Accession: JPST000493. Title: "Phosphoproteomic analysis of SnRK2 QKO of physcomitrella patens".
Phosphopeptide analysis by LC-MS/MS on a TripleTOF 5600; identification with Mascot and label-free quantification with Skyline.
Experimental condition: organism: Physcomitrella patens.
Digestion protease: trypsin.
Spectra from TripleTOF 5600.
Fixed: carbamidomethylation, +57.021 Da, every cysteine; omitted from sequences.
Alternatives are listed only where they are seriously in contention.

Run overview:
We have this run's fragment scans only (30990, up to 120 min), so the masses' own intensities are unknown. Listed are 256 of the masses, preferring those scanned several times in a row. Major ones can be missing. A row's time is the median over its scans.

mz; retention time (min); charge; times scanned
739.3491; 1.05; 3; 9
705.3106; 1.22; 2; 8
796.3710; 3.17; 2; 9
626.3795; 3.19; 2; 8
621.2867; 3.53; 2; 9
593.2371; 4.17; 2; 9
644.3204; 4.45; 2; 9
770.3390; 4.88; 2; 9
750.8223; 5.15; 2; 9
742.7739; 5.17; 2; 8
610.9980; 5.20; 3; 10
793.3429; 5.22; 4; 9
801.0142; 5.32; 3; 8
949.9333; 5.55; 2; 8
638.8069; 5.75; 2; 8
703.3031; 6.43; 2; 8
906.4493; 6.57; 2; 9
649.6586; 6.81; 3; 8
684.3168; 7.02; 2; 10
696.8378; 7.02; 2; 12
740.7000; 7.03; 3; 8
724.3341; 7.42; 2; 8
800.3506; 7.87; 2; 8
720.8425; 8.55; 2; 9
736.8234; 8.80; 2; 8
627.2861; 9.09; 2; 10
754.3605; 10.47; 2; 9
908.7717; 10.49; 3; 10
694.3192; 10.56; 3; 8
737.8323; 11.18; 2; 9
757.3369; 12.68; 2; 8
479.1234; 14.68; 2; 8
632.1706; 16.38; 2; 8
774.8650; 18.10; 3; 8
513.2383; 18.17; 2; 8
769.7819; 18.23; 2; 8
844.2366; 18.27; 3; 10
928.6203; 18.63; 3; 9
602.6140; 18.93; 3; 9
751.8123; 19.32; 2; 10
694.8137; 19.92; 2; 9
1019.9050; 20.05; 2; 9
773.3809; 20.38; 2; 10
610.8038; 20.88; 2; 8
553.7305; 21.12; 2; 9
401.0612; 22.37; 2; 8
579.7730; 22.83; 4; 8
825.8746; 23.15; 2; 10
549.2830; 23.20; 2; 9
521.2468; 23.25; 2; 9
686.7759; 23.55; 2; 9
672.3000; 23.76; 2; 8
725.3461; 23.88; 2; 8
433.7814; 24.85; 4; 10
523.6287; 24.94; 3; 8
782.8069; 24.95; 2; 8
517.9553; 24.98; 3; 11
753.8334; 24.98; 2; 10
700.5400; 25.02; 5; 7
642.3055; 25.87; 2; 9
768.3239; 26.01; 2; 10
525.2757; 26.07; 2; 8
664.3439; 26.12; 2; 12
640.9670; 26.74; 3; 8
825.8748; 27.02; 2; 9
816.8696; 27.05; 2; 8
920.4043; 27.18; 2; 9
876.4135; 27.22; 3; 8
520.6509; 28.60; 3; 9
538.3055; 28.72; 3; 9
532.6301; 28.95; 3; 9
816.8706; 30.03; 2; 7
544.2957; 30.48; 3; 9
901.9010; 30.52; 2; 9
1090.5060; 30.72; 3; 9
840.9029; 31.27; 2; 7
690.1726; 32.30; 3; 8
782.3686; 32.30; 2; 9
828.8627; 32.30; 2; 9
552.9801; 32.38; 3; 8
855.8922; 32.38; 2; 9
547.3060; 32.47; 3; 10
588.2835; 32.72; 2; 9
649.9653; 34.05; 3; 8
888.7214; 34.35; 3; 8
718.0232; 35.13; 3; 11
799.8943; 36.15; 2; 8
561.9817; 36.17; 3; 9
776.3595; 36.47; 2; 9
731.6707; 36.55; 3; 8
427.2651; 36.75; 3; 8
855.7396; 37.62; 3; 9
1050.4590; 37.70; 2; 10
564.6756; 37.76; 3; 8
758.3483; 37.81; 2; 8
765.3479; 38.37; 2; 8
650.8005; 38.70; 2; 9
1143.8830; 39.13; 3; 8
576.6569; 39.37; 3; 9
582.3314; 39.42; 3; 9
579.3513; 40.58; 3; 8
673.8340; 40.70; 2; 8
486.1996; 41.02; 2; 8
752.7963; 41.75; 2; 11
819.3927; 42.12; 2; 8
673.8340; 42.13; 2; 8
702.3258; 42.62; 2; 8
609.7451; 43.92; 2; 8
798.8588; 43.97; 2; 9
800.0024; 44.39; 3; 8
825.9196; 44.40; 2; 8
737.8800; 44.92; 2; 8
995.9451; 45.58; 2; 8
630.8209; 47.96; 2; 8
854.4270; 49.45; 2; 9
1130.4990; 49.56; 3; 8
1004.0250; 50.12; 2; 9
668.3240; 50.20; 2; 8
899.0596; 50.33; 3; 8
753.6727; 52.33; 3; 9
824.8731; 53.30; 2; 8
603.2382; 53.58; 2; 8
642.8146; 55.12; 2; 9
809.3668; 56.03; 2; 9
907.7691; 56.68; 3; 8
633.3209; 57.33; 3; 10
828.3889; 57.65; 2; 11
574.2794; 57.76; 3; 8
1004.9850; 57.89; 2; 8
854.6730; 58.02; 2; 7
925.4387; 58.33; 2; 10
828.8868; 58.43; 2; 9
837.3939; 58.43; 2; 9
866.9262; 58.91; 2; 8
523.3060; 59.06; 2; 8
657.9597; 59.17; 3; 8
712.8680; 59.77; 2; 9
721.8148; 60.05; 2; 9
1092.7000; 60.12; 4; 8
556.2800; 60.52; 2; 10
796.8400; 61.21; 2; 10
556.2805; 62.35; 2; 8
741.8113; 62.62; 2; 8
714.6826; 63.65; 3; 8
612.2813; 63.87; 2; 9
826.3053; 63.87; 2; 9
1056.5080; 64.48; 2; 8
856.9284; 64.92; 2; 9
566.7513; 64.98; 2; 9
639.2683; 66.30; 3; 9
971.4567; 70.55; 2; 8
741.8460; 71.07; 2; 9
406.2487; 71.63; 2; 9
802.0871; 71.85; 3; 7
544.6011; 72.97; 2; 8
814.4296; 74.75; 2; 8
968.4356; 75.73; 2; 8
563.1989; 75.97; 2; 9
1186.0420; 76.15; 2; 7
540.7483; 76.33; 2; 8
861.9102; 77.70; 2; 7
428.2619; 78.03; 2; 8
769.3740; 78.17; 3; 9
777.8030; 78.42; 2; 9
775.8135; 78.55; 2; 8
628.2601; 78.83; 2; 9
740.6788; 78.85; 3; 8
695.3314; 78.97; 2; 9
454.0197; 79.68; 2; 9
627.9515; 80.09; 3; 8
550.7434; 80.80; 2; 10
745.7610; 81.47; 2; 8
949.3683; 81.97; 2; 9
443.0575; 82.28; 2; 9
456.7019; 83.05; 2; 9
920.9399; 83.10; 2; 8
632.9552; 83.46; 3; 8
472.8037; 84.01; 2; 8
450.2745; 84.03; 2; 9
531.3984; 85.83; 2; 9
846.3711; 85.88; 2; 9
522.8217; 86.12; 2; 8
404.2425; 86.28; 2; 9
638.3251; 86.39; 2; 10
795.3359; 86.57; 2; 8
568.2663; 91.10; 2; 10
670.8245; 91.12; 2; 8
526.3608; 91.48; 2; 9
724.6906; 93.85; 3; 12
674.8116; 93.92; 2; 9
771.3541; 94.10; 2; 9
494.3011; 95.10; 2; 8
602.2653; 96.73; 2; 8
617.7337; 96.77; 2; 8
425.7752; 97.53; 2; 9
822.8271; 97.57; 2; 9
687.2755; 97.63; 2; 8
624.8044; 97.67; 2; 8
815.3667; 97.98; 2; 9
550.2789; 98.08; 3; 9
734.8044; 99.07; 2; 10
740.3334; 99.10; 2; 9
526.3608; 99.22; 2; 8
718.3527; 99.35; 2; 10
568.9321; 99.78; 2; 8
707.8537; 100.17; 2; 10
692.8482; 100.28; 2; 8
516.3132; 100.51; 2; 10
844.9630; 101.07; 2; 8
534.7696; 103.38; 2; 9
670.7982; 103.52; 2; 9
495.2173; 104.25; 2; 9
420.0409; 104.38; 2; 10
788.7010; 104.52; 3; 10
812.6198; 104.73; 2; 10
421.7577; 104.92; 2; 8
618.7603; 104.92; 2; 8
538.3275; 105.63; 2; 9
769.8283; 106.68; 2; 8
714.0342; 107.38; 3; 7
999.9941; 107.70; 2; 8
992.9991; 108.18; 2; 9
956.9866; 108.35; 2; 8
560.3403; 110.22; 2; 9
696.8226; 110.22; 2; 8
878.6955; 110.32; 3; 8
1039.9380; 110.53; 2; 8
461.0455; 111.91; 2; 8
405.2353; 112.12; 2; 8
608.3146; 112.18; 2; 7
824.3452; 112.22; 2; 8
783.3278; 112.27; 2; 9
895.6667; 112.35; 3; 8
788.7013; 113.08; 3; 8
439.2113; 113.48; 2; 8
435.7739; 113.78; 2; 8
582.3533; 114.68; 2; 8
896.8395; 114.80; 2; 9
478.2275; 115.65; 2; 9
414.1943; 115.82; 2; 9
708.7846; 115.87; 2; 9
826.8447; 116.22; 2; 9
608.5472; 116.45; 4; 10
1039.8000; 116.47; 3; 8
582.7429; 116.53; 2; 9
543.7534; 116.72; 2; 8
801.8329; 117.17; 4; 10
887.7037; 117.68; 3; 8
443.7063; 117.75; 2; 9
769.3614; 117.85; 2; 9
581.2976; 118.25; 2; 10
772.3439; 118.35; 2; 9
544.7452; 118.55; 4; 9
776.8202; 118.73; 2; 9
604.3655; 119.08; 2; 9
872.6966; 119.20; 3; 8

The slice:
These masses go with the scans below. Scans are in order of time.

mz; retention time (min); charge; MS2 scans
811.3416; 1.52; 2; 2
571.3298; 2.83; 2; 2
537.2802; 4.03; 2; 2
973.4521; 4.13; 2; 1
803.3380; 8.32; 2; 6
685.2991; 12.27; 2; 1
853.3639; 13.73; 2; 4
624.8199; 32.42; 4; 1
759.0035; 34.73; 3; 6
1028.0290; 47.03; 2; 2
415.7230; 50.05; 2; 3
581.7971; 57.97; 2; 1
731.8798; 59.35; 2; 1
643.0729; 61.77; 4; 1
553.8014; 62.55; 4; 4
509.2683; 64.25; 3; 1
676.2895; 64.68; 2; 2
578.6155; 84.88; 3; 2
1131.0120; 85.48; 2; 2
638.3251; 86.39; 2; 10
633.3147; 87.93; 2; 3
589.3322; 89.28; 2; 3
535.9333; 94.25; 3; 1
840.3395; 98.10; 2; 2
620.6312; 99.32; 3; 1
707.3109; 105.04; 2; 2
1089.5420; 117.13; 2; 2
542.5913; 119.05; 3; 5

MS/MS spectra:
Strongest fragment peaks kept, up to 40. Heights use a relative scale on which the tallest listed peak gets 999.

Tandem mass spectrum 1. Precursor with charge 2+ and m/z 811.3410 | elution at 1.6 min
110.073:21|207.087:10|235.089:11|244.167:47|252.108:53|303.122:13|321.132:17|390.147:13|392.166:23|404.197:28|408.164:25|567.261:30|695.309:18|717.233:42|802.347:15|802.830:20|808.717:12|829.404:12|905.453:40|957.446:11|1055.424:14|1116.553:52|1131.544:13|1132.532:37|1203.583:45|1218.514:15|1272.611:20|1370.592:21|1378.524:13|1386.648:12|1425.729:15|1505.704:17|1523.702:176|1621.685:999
Possible identities:
1. HNS[Phospho]SPNPLQYCPK (prob. 90%)
2. HNSS[Phospho]PNPLQYCPK (prob. 10%)
Same sequence; the site is what is uncertain.
What each peak is, assuming the first: 110.073: imm H | 244.167: y2 | 252.108: b2 | 321.132: b3-H3PO4 | 404.197: y3 | 408.164: b4-H3PO4 | 567.261: y4 | 695.309: y5 | 717.233: b6 | 802.347: precursor-H2O++ | 802.830: precursor-NH3++ | 829.404: b8-H3PO4 | 905.453: y7 | 957.446: b9-H3PO4 | 1055.424: b9 | 1116.553: y9 | 1203.583: y10 | 1218.514: b10 | 1272.611: y11-H3PO4 | 1370.592: y11 | 1378.524: b11 | 1386.648: y12-H3PO4 | 1621.685: precursor

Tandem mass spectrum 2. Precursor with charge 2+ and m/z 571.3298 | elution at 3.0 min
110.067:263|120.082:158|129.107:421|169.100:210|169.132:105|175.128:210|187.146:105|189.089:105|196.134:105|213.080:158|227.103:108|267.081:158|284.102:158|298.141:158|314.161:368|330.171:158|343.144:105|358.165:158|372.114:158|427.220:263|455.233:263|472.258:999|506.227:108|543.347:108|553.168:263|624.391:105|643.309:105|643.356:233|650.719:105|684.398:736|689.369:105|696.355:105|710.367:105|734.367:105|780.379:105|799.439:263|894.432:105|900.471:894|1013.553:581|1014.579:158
Possible identities:
1. KLTDLVPAER (prob. 70%)
What each peak is: 358.165: y3-NH3 | 684.398: y6 | 900.471: y8 | 1013.553: y9

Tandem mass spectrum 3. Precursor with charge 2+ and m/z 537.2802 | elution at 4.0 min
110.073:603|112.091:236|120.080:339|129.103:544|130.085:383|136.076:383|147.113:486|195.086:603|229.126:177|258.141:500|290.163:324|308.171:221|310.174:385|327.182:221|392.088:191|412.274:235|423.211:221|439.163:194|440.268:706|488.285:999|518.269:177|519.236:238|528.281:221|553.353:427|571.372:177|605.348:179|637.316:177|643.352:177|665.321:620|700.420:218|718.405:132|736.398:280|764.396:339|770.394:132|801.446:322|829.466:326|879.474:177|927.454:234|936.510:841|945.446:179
Possible identities:
1. HGLIDEVYK (prob. 90%)
What each peak is: 110.073: imm H | 129.103: y1-H2O | 130.085: y1-NH3 | 136.076: imm Y | 147.113: y1 | 195.086: b2 | 290.163: b3-H2O | 308.171: b3 | 310.174: y2 | 518.269: b5-H2O | 528.281: precursor-H2O++ | 665.321: b6 | 736.398: a7 | 764.396: b7 | 879.474: y7 | 927.454: b8 | 936.510: y8

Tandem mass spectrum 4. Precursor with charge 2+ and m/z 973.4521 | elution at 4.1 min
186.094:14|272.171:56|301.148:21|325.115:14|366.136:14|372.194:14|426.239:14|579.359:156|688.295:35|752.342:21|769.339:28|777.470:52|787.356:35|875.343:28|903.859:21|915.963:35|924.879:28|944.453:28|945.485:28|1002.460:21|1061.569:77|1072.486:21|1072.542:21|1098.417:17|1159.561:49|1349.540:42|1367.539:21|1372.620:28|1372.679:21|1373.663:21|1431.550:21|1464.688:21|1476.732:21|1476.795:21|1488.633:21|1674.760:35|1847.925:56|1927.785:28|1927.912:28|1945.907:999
Possible identities:
1. VSNASDGGVSGAS[Phospho]PTPPLPR (prob. 90%)
What each peak is: 272.171: y2 | 301.148: b3 | 372.194: b4 | 579.359: y5 | 688.295: b8 | 769.339: b9-H2O | 777.470: y7 | 787.356: b9 | 944.453: y8 | 1002.460: b12 | 1061.569: y11-H3PO4 | 1072.542: y10 | 1159.561: y11 | 1349.540: b15-H2O | 1367.539: b15 | 1372.679: y14 | 1476.732: y16-H3PO4 | 1674.760: b18 | 1945.907: precursor

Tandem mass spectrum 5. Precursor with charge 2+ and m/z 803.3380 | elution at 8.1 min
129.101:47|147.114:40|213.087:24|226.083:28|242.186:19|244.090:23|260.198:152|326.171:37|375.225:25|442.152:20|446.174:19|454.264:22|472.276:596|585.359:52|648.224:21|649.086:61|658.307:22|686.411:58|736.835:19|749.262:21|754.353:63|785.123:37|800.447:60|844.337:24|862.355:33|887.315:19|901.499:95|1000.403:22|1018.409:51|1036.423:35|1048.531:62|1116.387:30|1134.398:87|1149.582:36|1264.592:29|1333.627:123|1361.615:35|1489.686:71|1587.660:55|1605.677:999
Possible identities:
1. SSS[Phospho]DTM[Oxidation]TNTLPDLK (prob. 70%)
2. SS[Phospho]SDTM[Oxidation]TNTLPDLK (prob. 15%)
3. S[Phospho]SSDTM[Oxidation]TNTLPDLK (prob. 10%)
Same sequence; the site is what is uncertain.
What each peak is, assuming the first: 129.101: y1-H2O | 147.114: y1 | 213.087: internal PD | 242.186: y2-H2O | 244.090: b3-H3PO4 | 260.198: y2 | 326.171: internal LPD | 375.225: y3 | 454.264: y4-H2O | 472.276: y4 | 585.359: y5 | 686.411: y6 | 754.353: precursor-H3PO4++ | 800.447: y7 | 901.499: y8 | 1036.423: b10-H3PO4 | 1048.531: y9 | 1116.387: b10-H2O | 1134.398: b10 | 1149.582: y10 | 1264.592: y11 | 1333.627: y12-H3PO4 | 1361.615: b13-H3PO4 | 1605.677: precursor

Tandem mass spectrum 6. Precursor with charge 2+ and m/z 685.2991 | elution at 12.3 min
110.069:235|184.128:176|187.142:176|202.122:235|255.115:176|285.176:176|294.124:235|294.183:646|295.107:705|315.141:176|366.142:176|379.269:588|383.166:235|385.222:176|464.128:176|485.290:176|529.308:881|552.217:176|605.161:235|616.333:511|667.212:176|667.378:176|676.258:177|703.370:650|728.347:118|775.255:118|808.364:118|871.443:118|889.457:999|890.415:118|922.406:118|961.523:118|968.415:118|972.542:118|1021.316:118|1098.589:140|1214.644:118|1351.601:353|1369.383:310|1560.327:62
Possible identities:
1. QGS[Phospho]GAWSSPSLGR (prob. 90%)
What each peak is: 383.166: b5-H3PO4 | 529.308: y5 | 616.333: y6 | 667.212: b6 | 703.370: y7 | 871.443: y8-H2O | 889.457: y8

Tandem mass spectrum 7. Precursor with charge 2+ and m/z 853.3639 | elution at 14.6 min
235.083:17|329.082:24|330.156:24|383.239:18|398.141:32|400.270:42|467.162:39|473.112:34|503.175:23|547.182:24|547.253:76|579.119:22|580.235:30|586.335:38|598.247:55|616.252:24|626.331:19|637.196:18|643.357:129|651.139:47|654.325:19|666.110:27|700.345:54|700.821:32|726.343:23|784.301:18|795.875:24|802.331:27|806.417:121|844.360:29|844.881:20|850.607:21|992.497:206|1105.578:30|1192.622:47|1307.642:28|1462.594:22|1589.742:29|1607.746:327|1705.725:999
Possible identities:
1. S[Phospho]SGSDSIWYGADRPK (prob. 45%)
2. SS[Phospho]GSDSIWYGADRPK (prob. 40%)
3. SSGS[Phospho]DSIWYGADRPK (prob. 10%)
Same sequence; the site is what is uncertain.
What each peak is, assuming the first: 383.239: y3-NH3 | 400.270: y3 | 503.175: b6-H3PO4 | 586.335: y5 | 616.252: b7-H3PO4 | 626.331: y6-NH3 | 643.357: y6 | 654.325: y11++ | 726.343: y13++ | 802.331: b8-H3PO4 | 806.417: y7 | 844.360: precursor-H2O++ | 992.497: y8 | 1105.578: y9 | 1192.622: y10 | 1307.642: y11 | 1705.725: precursor

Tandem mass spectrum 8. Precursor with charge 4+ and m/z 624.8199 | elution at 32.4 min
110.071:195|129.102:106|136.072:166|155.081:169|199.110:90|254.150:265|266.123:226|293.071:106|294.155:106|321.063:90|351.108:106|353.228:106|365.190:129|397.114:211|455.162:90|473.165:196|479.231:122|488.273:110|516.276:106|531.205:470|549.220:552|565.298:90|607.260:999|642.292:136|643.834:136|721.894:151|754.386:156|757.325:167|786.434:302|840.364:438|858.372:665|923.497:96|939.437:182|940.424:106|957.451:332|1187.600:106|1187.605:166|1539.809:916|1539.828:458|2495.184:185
Possible identities:
1. AGHVNYDTVPGVVYTHPEVASVGK (prob. 99%)
What each peak is: 110.071: imm H | 129.102: y1-H2O | 155.081: internal PG | 254.150: internal VPG | 266.123: b3 | 294.155: internal GHV | 365.190: b4 | 479.231: b5 | 642.292: b6 | 643.834: y12++ | 721.894: y14++ | 757.325: b7 | 786.434: y8 | 840.364: b8-H2O | 858.372: b8 | 923.497: y9 | 939.437: b9-H2O | 940.424: b9-NH3 | 957.451: b9 | 1187.605: y11 | 1539.809: y15

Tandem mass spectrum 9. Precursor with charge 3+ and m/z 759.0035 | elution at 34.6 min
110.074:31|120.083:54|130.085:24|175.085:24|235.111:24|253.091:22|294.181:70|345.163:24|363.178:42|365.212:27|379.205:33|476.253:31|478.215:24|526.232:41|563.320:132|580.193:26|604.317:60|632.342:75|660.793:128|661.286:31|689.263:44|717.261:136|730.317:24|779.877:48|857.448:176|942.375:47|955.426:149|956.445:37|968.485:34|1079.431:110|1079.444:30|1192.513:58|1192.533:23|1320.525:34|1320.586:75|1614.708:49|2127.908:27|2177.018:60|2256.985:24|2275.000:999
Possible identities:
1. NTLFDDCAAALQSCFDGELK (prob. 60%)
What each peak is: 120.083: imm F | 130.085: y1-NH3 | 476.253: b4 | 478.215: y8++ | 955.426: y8 | 1079.444: b10 | 1192.533: b11 | 1320.586: b12 | 2275.000: precursor

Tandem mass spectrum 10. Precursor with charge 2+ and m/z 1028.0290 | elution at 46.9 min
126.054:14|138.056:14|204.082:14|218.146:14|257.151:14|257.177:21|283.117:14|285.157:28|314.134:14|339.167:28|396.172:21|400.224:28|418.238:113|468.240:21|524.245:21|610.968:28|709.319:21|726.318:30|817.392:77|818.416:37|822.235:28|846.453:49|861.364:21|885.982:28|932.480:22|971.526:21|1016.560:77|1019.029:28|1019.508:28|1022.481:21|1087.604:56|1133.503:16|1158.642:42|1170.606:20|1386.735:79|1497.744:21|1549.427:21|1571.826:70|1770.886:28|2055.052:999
Possible identities:
1. NGLAQGQGGNAAGIDEALTVAK (prob. 90%)
What each peak is: 218.146: y2 | 285.157: b3 | 339.167: b4-NH3 | 524.245: b6-NH3 | 709.319: b8-NH3 | 846.453: y8 | 1016.560: y10 | 1019.029: precursor-H2O++ | 1019.508: precursor-NH3++ | 1022.481: b12-NH3 | 1087.604: y11 | 1158.642: y12 | 1386.735: y15 | 1497.744: y16-NH3 | 1571.826: y17 | 1770.886: y19 | 2055.052: precursor

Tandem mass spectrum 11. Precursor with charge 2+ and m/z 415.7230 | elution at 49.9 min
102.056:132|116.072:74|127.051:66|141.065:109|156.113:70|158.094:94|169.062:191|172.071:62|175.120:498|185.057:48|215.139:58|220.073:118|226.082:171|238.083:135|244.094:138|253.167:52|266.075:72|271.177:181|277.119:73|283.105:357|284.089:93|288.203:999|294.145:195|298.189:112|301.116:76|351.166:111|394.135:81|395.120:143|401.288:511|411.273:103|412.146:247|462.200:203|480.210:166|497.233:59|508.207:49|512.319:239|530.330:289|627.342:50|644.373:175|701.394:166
Possible identities:
1. EGNEIIR (prob. 85%)
What each peak is: 102.056: a1 | 158.094: y1-NH3 | 169.062: b2-H2O | 172.071: internal GN | 175.120: y1 | 226.082: internal NE-H2O | 244.094: internal NE | 271.177: y2-NH3 | 283.105: b3-H2O | 284.089: b3-NH3 | 288.203: y2 | 301.116: b3 | 401.288: y3 | 412.146: b4-H2O | 512.319: y4-H2O | 530.330: y4 | 627.342: y5-NH3 | 644.373: y5 | 701.394: y6

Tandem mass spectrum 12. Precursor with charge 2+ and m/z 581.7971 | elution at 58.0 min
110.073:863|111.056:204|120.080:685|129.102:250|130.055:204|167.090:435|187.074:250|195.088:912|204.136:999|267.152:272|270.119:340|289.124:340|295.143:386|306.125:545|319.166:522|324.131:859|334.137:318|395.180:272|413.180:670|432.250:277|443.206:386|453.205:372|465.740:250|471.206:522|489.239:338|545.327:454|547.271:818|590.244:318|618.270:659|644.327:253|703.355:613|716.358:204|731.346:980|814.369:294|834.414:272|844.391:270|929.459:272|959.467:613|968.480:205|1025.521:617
Possible identities:
1. HGEFFLLDGK (prob. 99%)
What each peak is: 110.073: imm H | 120.080: imm F | 129.102: y1-H2O | 167.090: a2 | 187.074: internal GE | 195.088: b2 | 204.136: y2 | 267.152: internal FF-CO | 295.143: internal FF | 306.125: b3-H2O | 319.166: y3 | 324.131: b3 | 432.250: y4 | 443.206: a4 | 471.206: b4 | 545.327: y5 | 618.270: b5 | 703.355: a6 | 731.346: b6 | 959.467: b8 | 1025.521: y9

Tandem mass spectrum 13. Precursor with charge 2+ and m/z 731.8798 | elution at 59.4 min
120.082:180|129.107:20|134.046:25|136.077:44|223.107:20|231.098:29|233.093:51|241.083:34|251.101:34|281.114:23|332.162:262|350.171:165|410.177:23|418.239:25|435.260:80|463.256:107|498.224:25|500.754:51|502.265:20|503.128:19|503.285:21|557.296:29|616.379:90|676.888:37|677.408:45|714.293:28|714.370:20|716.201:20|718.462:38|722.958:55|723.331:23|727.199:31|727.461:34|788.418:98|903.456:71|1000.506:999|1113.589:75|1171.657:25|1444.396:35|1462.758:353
Possible identities:
1. YSVIPDGDLAGSIR (prob. 99%)
What each peak is: 136.077: imm Y | 223.107: a2 | 233.093: b2-H2O | 251.101: b2 | 332.162: b3-H2O | 350.171: b3 | 435.260: a4 | 463.256: b4 | 500.754: y10++ | 503.285: y5 | 557.296: y11++ | 616.379: y6 | 714.370: y7-NH3 | 788.418: y8 | 903.456: y9 | 1000.506: y10 | 1113.589: y11 | 1462.758: precursor

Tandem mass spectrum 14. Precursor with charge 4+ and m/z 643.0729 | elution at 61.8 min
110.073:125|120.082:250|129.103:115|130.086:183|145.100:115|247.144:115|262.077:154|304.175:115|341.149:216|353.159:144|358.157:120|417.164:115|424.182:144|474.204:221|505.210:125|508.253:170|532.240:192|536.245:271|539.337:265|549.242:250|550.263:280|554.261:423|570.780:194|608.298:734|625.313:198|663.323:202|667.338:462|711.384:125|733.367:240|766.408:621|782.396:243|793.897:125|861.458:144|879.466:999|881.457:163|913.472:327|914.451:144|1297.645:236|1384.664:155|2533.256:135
Possible identities:
1. SDITHIVFATTSGVNM[Oxidation]PGADHALAK (prob. 90%)
What each peak is: 110.073: imm H | 120.082: imm F | 129.103: y1-H2O | 130.086: y1-NH3 | 247.144: internal VF | 536.245: b5-H2O | 539.337: y5 | 549.242: internal PGADHA | 554.261: b5 | 570.780: y11++ | 667.338: b6 | 766.408: b7 | 861.458: y9-H2O | 879.466: y9 | 913.472: b8

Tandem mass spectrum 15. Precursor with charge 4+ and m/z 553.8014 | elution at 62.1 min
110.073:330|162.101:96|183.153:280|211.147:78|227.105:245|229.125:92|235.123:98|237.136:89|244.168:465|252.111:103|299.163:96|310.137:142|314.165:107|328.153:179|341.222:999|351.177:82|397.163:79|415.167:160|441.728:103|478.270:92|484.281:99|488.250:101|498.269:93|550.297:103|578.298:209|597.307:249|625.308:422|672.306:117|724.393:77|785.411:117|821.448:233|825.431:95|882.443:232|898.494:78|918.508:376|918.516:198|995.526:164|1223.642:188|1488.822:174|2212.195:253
Possible identities:
1. PIYNHVTGLLDAPETIHPPK (prob. 99%)
What each peak is: 110.073: imm H | 211.147: b2 | 227.105: internal PE | 237.136: internal HV | 244.168: y2 | 252.111: internal NH | 328.153: internal PET | 341.222: y3 | 351.177: internal NHV | 441.728: b8++ | 478.270: y4 | 488.250: b4 | 498.269: b9++ | 578.298: internal PETIH | 625.308: b5 | 821.448: y7 | 825.431: b7 | 882.443: b8 | 918.508: y8 | 995.526: b9 | 1223.642: b11 | 1488.822: y14

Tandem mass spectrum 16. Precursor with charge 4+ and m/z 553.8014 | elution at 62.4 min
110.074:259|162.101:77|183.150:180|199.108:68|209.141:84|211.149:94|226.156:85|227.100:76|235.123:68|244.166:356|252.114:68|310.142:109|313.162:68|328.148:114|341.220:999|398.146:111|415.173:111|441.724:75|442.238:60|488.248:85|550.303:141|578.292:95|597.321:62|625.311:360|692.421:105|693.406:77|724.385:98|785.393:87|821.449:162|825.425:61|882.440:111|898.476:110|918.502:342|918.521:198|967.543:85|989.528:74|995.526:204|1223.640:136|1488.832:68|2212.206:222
The same precursor as scan 15 and at about the same time. The peaks in common include that scan's b8++, b9, b11, y2, y3, y7, y8 and y14.
Possible identities:
1. PIYNHVTGLLDAPETIHPPK (prob. 99%)
What each peak is: 110.074: imm H | 183.150: a2 | 199.108: internal PE-CO | 226.156: y2-H2O | 227.100: internal PE | 244.166: y2 | 310.142: internal PET-H2O | 313.162: b5++ | 328.148: internal PET | 341.220: y3 | 415.173: internal YNH | 441.724: b8++ | 488.248: b4 | 578.292: internal PETIH | 625.311: b5 | 692.421: y6 | 724.385: b6 | 821.449: y7 | 825.425: b7 | 882.440: b8 | 918.502: y8 | 989.528: y9 | 995.526: b9 | 1223.640: b11 | 1488.832: y14

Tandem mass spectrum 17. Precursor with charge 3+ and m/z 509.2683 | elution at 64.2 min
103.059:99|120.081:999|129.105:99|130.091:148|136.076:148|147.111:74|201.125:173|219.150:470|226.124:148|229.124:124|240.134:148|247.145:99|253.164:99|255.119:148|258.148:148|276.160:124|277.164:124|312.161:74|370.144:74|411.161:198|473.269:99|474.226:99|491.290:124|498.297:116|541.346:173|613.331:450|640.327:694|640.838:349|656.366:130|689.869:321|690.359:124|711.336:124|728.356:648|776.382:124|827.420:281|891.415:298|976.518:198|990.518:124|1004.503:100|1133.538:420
Possible identities:
1. FVDLLRDDYIEK (prob. 65%)
What each peak is: 120.081: imm F | 136.076: imm Y | 147.111: y1 | 219.150: a2 | 247.145: b2 | 258.148: y2-H2O | 276.160: y2 | 640.327: y10++ | 689.869: y11++ | 690.359: b11++

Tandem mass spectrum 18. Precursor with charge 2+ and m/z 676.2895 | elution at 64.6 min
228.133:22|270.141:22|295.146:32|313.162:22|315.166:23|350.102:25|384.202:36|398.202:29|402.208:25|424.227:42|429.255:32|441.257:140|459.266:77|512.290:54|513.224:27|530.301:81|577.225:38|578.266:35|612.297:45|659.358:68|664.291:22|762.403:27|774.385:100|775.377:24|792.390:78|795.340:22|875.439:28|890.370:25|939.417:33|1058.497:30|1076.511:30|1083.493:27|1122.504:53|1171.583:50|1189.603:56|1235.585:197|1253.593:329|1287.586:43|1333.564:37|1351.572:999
Possible identities:
1. LGGSM[Oxidation]DFASS[Phospho]RK (prob. 45%)
2. LGGSM[Oxidation]DFAS[Phospho]SRK (prob. 40%)
Same sequence; the site is what is uncertain.
What each peak is, assuming the first: 228.133: b3 | 315.166: b4 | 398.202: b5-CH4SO | 459.266: y4-H3PO4 | 513.224: b6-CH4SO | 530.301: y5-H3PO4 | 577.225: b6 | 792.390: y7-H3PO4 | 890.370: y7

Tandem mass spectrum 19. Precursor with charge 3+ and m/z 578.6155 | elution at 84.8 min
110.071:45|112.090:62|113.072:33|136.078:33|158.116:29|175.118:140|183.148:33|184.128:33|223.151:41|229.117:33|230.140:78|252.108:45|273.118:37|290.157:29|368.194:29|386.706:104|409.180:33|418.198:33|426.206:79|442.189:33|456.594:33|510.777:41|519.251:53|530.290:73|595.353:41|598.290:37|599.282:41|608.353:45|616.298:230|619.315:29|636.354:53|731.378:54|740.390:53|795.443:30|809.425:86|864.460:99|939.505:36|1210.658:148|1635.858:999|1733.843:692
Possible identities:
1. S[Phospho]AERPILDRPTGADR (prob. 99%)
What each peak is: 175.118: y1 | 273.118: y2-NH3 | 386.706: y7++ | 418.198: y4 | 426.206: b4-H3PO4 | 442.189: internal PTGAD | 510.777: b9-H3PO4++ | 519.251: y5 | 595.353: internal PILDR | 598.290: y6-H2O | 599.282: y6-NH3 | 616.298: y6 | 636.354: b6-H3PO4 | 731.378: b14-H3PO4++ | 864.460: b8-H3PO4 | 1210.658: y11

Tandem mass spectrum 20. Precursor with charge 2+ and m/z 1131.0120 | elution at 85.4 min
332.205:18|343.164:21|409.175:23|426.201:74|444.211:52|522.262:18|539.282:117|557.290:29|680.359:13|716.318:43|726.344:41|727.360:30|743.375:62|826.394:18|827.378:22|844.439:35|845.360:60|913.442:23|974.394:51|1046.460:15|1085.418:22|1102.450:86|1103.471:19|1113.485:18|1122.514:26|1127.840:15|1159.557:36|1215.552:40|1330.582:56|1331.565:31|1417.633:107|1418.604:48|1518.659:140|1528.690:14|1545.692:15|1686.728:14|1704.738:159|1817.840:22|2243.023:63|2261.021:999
Possible identities:
1. DNLTLWTSDLQEEGGDDQPK (prob. 99%)
What each peak is: 343.164: b3 | 426.201: b4-H2O | 444.211: b4 | 539.282: b5-H2O | 557.290: b5 | 716.318: y7 | 726.344: b6-NH3 | 743.375: b6 | 826.394: b7-H2O | 827.378: b7-NH3 | 845.360: y8 | 913.442: b8-H2O | 974.394: y9 | 1046.460: b9 | 1085.418: y10-NH3 | 1102.450: y10 | 1122.514: precursor-NH3++ | 1159.557: b10 | 1215.552: y11 | 1330.582: y12 | 1417.633: y13 | 1518.659: y14 | 1528.690: b13-NH3 | 1545.692: b13 | 1686.728: y15-H2O | 1704.738: y15 | 1817.840: y16 | 2261.021: precursor

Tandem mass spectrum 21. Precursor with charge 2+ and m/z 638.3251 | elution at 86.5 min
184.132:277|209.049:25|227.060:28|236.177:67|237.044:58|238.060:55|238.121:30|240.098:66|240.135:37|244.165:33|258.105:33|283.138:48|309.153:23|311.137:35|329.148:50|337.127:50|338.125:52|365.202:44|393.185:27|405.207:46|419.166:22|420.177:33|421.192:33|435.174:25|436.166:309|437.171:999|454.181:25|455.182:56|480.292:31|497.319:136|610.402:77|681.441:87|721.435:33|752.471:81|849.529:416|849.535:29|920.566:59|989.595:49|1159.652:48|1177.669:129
Possible identities:
1. STS[Phospho]APAALPRPK (prob. 45%)
2. S[Phospho]TSAPAALPRPK (prob. 35%)
3. ST[Phospho]SAPAALPRPK (prob. 15%)
Same sequence; the site is what is uncertain.
What each peak is, assuming the first: 240.135: internal APA | 244.165: y2 | 258.105: b3-H3PO4 | 329.148: b4-H3PO4 | 480.292: y4-NH3 | 497.319: y4 | 610.402: y5 | 681.441: y6 | 752.471: y7 | 849.529: y8 | 920.566: y9 | 989.595: y10-H3PO4

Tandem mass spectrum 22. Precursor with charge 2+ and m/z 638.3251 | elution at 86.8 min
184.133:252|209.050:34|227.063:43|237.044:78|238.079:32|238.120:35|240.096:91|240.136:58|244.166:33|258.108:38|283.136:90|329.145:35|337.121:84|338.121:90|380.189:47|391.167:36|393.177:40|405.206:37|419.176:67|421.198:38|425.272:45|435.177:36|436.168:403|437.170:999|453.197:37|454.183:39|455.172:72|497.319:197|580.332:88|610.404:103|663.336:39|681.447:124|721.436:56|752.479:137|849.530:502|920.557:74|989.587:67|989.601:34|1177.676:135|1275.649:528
Possible identities:
1. S[Phospho]TSAPAALPRPK (prob. 50%)
2. STS[Phospho]APAALPRPK (prob. 30%)
3. ST[Phospho]SAPAALPRPK (prob. 20%)
Same sequence; the site is what is uncertain.
What each peak is, assuming the first: 240.136: internal APA | 244.166: y2 | 258.108: b3-H3PO4 | 329.145: b4-H3PO4 | 425.272: y8++ | 497.319: y4 | 610.404: y5 | 681.447: y6 | 752.479: y7 | 849.530: y8 | 920.557: y9 | 989.587: y10-H2O | 1275.649: precursor

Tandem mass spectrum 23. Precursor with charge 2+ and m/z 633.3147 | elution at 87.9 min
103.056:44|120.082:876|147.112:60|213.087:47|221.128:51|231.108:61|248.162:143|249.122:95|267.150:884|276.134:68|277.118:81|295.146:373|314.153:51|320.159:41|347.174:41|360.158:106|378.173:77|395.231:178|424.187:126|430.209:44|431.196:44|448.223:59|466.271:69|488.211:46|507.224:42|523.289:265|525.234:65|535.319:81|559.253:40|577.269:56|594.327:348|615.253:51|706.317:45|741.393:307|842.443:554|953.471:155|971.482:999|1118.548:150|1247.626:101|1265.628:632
Possible identities:
1. FFETFAGAFTK (prob. 99%)
What each peak is: 120.082: imm F | 147.112: y1 | 221.128: internal TF-CO | 248.162: y2 | 249.122: internal TF | 267.150: a2 | 276.134: internal FAG | 277.118: internal FE | 295.146: b2 | 320.159: internal TFA | 347.174: internal FAGA | 395.231: y3 | 424.187: b3 | 466.271: y4 | 507.224: b4-H2O | 523.289: y5 | 525.234: b4 | 594.327: y6 | 741.393: y7 | 842.443: y8 | 953.471: y9-H2O | 971.482: y9 | 1118.548: y10 | 1265.628: precursor

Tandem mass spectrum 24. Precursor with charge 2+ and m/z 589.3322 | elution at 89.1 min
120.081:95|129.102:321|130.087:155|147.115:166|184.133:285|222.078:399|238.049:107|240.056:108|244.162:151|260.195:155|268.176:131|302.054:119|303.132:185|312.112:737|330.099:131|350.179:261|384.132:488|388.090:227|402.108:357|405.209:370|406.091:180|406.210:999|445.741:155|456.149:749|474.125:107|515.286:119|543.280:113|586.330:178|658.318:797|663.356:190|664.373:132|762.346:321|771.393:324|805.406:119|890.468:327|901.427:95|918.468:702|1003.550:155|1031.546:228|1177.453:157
Possible identities:
1. KREEDIFIK (prob. 99%)
What each peak is: 120.081: imm F | 129.102: y1-H2O | 130.087: y1-NH3 | 147.115: y1 | 260.195: y2 | 268.176: b2-NH3 | 543.280: b4 | 658.318: b5 | 771.393: b6 | 890.468: a7 | 901.427: b7-NH3 | 918.468: b7 | 1003.550: a8 | 1031.546: b8

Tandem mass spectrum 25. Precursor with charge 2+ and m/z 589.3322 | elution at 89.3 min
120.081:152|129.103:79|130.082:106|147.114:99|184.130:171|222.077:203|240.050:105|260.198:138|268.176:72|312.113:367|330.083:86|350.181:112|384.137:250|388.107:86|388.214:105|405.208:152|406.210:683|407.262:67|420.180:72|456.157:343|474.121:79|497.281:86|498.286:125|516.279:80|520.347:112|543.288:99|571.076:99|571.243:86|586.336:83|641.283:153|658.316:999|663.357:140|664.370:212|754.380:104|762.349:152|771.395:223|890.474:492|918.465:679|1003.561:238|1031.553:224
Same precursor as scan 24 and at about the same time. Recurring here: scan 24's b4, b5, b6, b7, b8, y1 and y2.
Possible identities:
1. KREEDIFIK (prob. 99%)
What each peak is: 120.081: imm F | 129.103: y1-H2O | 147.114: y1 | 260.198: y2 | 268.176: b2-NH3 | 407.262: y3 | 516.279: b8++ | 520.347: y4 | 543.288: b4 | 641.283: b5-NH3 | 658.316: b5 | 754.380: b6-NH3 | 771.395: b6 | 890.474: a7 | 918.465: b7 | 1003.561: a8 | 1031.553: b8

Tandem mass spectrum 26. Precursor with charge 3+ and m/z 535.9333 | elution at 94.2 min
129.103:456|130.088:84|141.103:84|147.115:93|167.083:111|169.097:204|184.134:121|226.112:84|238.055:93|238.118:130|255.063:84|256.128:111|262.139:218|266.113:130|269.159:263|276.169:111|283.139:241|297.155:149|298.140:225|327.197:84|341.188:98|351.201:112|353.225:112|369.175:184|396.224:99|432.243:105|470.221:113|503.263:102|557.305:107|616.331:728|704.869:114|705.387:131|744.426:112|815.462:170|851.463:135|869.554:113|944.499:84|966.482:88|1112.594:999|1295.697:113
Possible identities:
1. VNS[Phospho]IPAEAKPSAVDK (prob. 98%)
What each peak is: 129.103: y1-H2O | 130.088: y1-NH3 | 141.103: internal PA-CO | 147.115: y1 | 169.097: internal PA | 238.118: internal PSA-H2O | 256.128: internal PSA | 262.139: y2 | 283.139: b3-H3PO4 | 298.140: internal PAE | 369.175: internal PAEA | 396.224: b4-H3PO4 | 432.243: y4 | 470.221: internal PSAVD | 616.331: y6 | 704.869: y14-H3PO4++ | 744.426: y7 | 815.462: y8 | 944.499: y9 | 1112.594: y11

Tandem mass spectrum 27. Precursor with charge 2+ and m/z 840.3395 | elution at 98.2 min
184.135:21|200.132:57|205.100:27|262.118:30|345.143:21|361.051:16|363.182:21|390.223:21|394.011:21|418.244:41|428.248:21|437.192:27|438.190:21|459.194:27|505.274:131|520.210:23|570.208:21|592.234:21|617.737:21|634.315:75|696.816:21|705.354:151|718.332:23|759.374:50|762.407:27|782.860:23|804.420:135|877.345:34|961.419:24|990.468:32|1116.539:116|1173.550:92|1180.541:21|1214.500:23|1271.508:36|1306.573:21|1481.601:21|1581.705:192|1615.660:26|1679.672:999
Possible identities:
1. FGGM[Oxidation]GGS[Phospho]GEVAESGSVR (prob. 99%)
What each peak is: 205.100: b2 | 262.118: b3 | 345.143: internal AESG | 418.244: y4 | 505.274: y5 | 634.315: y6 | 705.354: y7 | 804.420: y8 | 877.345: b10-H3PO4 | 990.468: y10 | 1116.539: y12-H3PO4 | 1173.550: y13-H3PO4 | 1214.500: y12 | 1271.508: y13 | 1679.672: precursor

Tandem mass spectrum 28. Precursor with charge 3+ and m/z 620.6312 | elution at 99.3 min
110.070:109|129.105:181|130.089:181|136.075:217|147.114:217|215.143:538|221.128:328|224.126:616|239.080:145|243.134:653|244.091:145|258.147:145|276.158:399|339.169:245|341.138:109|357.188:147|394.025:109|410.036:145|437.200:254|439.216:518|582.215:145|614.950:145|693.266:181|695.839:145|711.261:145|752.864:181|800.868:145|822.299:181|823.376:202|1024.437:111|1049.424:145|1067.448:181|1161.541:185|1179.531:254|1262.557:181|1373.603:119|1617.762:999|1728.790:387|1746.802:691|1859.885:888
Possible identities:
1. IENLQTHDNNEIYEK (prob. 90%)
2. IENLQSHDNQEIYEK (prob. 5%)
The fragments do not clearly separate these candidates.
What each peak is, assuming the first: 110.070: imm H | 130.089: y1-NH3 | 136.075: imm Y | 147.114: y1 | 215.143: a2 | 243.134: b2 | 244.091: internal EN | 258.147: y2-H2O | 276.158: y2 | 339.169: b3-H2O | 439.216: y3 | 614.950: precursor-NH3+++ | 800.868: y13-NH3++ | 1161.541: b10-H2O | 1179.531: b10 | 1262.557: y10 | 1373.603: y11-NH3 | 1617.762: y13 | 1728.790: y14-H2O | 1746.802: y14 | 1859.885: precursor

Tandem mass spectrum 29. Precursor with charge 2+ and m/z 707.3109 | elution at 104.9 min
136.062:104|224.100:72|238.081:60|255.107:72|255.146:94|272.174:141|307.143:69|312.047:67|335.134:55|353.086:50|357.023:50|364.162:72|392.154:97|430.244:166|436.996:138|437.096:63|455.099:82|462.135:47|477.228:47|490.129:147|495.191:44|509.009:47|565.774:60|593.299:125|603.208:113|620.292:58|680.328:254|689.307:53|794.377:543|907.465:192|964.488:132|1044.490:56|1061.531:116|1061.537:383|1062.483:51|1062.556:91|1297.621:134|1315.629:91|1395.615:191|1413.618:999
Possible identities:
1. QGS[Phospho]PGLNSYSAPR (prob. 99%)
What each peak is: 255.107: b3-H3PO4 | 255.146: y2-NH3 | 272.174: y2 | 353.086: b3 | 430.244: y4 | 490.129: b5-NH3 | 565.774: y11-H3PO4++ | 593.299: y5 | 603.208: b6-NH3 | 680.328: y6 | 794.377: y7 | 907.465: y8 | 964.488: y9 | 1044.490: b11-H3PO4 | 1061.537: y10 | 1413.618: precursor

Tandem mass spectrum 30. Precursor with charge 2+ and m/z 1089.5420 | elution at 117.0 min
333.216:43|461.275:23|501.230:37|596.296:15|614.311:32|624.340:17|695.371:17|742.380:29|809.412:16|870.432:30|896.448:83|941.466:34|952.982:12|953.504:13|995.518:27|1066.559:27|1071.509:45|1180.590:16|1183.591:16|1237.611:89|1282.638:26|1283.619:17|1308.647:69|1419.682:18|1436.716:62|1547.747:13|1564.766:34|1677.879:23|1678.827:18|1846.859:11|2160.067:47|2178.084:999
Possible identities:
1. DSAGGLLQQAGNAVSNAYQSVK (prob. 99%)
What each peak is: 333.216: y3 | 461.275: y4 | 501.230: b6 | 596.296: b7-H2O | 614.311: b7 | 624.340: y5 | 695.371: y6 | 742.380: b8 | 809.412: y7 | 870.432: b9 | 896.448: y8 | 941.466: b10 | 952.982: y19++ | 995.518: y9 | 1066.559: y10 | 1180.590: y11 | 1183.591: b13 | 1237.611: y12 | 1282.638: b14 | 1308.647: y13 | 1419.682: y14-NH3 | 1436.716: y14 | 1547.747: y15-NH3 | 1564.766: y15 | 1677.879: y16 | 2178.084: precursor

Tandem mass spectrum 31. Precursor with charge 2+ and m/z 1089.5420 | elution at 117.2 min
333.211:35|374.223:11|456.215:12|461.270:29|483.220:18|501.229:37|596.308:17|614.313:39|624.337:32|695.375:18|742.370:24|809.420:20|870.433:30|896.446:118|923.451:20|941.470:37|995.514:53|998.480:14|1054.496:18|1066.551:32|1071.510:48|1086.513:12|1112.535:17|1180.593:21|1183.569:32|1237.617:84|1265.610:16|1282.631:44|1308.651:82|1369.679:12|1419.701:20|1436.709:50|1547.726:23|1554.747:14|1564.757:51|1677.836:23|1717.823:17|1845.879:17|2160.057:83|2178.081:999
The same precursor as scan 30 and at about the same time. Shared peaks include scan 30's y8, y9, y10, y11, y12, y13, y14 and y15.
Possible identities:
1. DSAGGLLQQAGNAVSNAYQSVK (prob. 99%)
What each peak is: 333.211: y3 | 461.270: y4 | 483.220: b6-H2O | 501.229: b6 | 596.308: b7-H2O | 614.313: b7 | 624.337: y5 | 695.375: y6 | 742.370: b8 | 809.420: y7 | 870.433: b9 | 896.446: y8 | 923.451: b10-H2O | 941.470: b10 | 995.514: y9 | 998.480: b11 | 1066.551: y10 | 1112.535: b12 | 1180.593: y11 | 1183.569: b13 | 1237.617: y12 | 1265.610: b14-NH3 | 1282.631: b14 | 1308.651: y13 | 1369.679: b15 | 1419.701: y14-NH3 | 1436.709: y14 | 1547.726: y15-NH3 | 1554.747: b17 | 1564.757: y15 | 1677.836: y16 | 1717.823: b18 | 1845.879: b19 | 2178.081: precursor

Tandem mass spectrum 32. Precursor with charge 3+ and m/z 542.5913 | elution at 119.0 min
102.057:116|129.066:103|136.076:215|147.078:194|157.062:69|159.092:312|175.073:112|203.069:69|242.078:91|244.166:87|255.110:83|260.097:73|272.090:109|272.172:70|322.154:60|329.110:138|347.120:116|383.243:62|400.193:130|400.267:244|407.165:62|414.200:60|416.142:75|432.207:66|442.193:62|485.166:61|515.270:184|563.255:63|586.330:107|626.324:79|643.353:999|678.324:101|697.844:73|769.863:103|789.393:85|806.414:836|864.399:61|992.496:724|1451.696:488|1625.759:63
Possible identities:
1. SSGSDSIWYGADRPK (prob. 99%)
What each peak is: 129.066: internal GA | 136.076: imm Y | 147.078: a2 | 157.062: b2-H2O | 159.092: imm W | 175.073: b2 | 244.166: y2 | 347.120: internal SGSD | 383.243: y3-NH3 | 400.193: internal GADR | 400.267: y3 | 416.142: b5-H2O | 586.330: y5 | 626.324: y6-NH3 | 643.353: y6 | 697.844: y12++ | 769.863: y14++ | 789.393: y7-NH3 | 806.414: y7 | 992.496: y8 | 1451.696: y13 | 1625.759: precursor

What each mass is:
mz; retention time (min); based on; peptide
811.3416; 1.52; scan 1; HNS[Phospho]SPNPLQYCPK (site uncertain)
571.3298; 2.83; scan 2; KLTDLVPAER (uncertain)
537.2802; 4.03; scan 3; HGLIDEVYK
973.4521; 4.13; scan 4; VSNASDGGVSGAS[Phospho]PTPPLPR
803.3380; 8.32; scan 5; SSS[Phospho]DTM[Oxidation]TNTLPDLK (site uncertain)
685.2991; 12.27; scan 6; QGS[Phospho]GAWSSPSLGR
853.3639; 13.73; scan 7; S[Phospho]SGSDSIWYGADRPK (site uncertain)
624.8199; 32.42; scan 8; AGHVNYDTVPGVVYTHPEVASVGK
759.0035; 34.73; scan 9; NTLFDDCAAALQSCFDGELK (uncertain)
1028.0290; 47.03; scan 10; NGLAQGQGGNAAGIDEALTVAK
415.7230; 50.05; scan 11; EGNEIIR
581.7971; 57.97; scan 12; HGEFFLLDGK
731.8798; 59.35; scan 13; YSVIPDGDLAGSIR
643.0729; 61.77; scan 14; SDITHIVFATTSGVNM[Oxidation]PGADHALAK
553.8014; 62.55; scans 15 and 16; PIYNHVTGLLDAPETIHPPK
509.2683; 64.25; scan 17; FVDLLRDDYIEK (uncertain)
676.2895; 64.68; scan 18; LGGSM[Oxidation]DFASS[Phospho]RK (site uncertain)
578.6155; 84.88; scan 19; S[Phospho]AERPILDRPTGADR
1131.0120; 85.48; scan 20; DNLTLWTSDLQEEGGDDQPK
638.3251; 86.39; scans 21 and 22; S[Phospho]TSAPAALPRPK (site uncertain)
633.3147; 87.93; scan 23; FFETFAGAFTK
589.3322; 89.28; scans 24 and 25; KREEDIFIK
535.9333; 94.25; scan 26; VNS[Phospho]IPAEAKPSAVDK
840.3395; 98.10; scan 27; FGGM[Oxidation]GGS[Phospho]GEVAESGSVR
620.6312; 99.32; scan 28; IENLQTHDNNEIYEK
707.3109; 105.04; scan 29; QGS[Phospho]PGLNSYSAPR
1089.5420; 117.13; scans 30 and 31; DSAGGLLQQAGNAVSNAYQSVK
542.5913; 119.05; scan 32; SSGSDSIWYGADRPK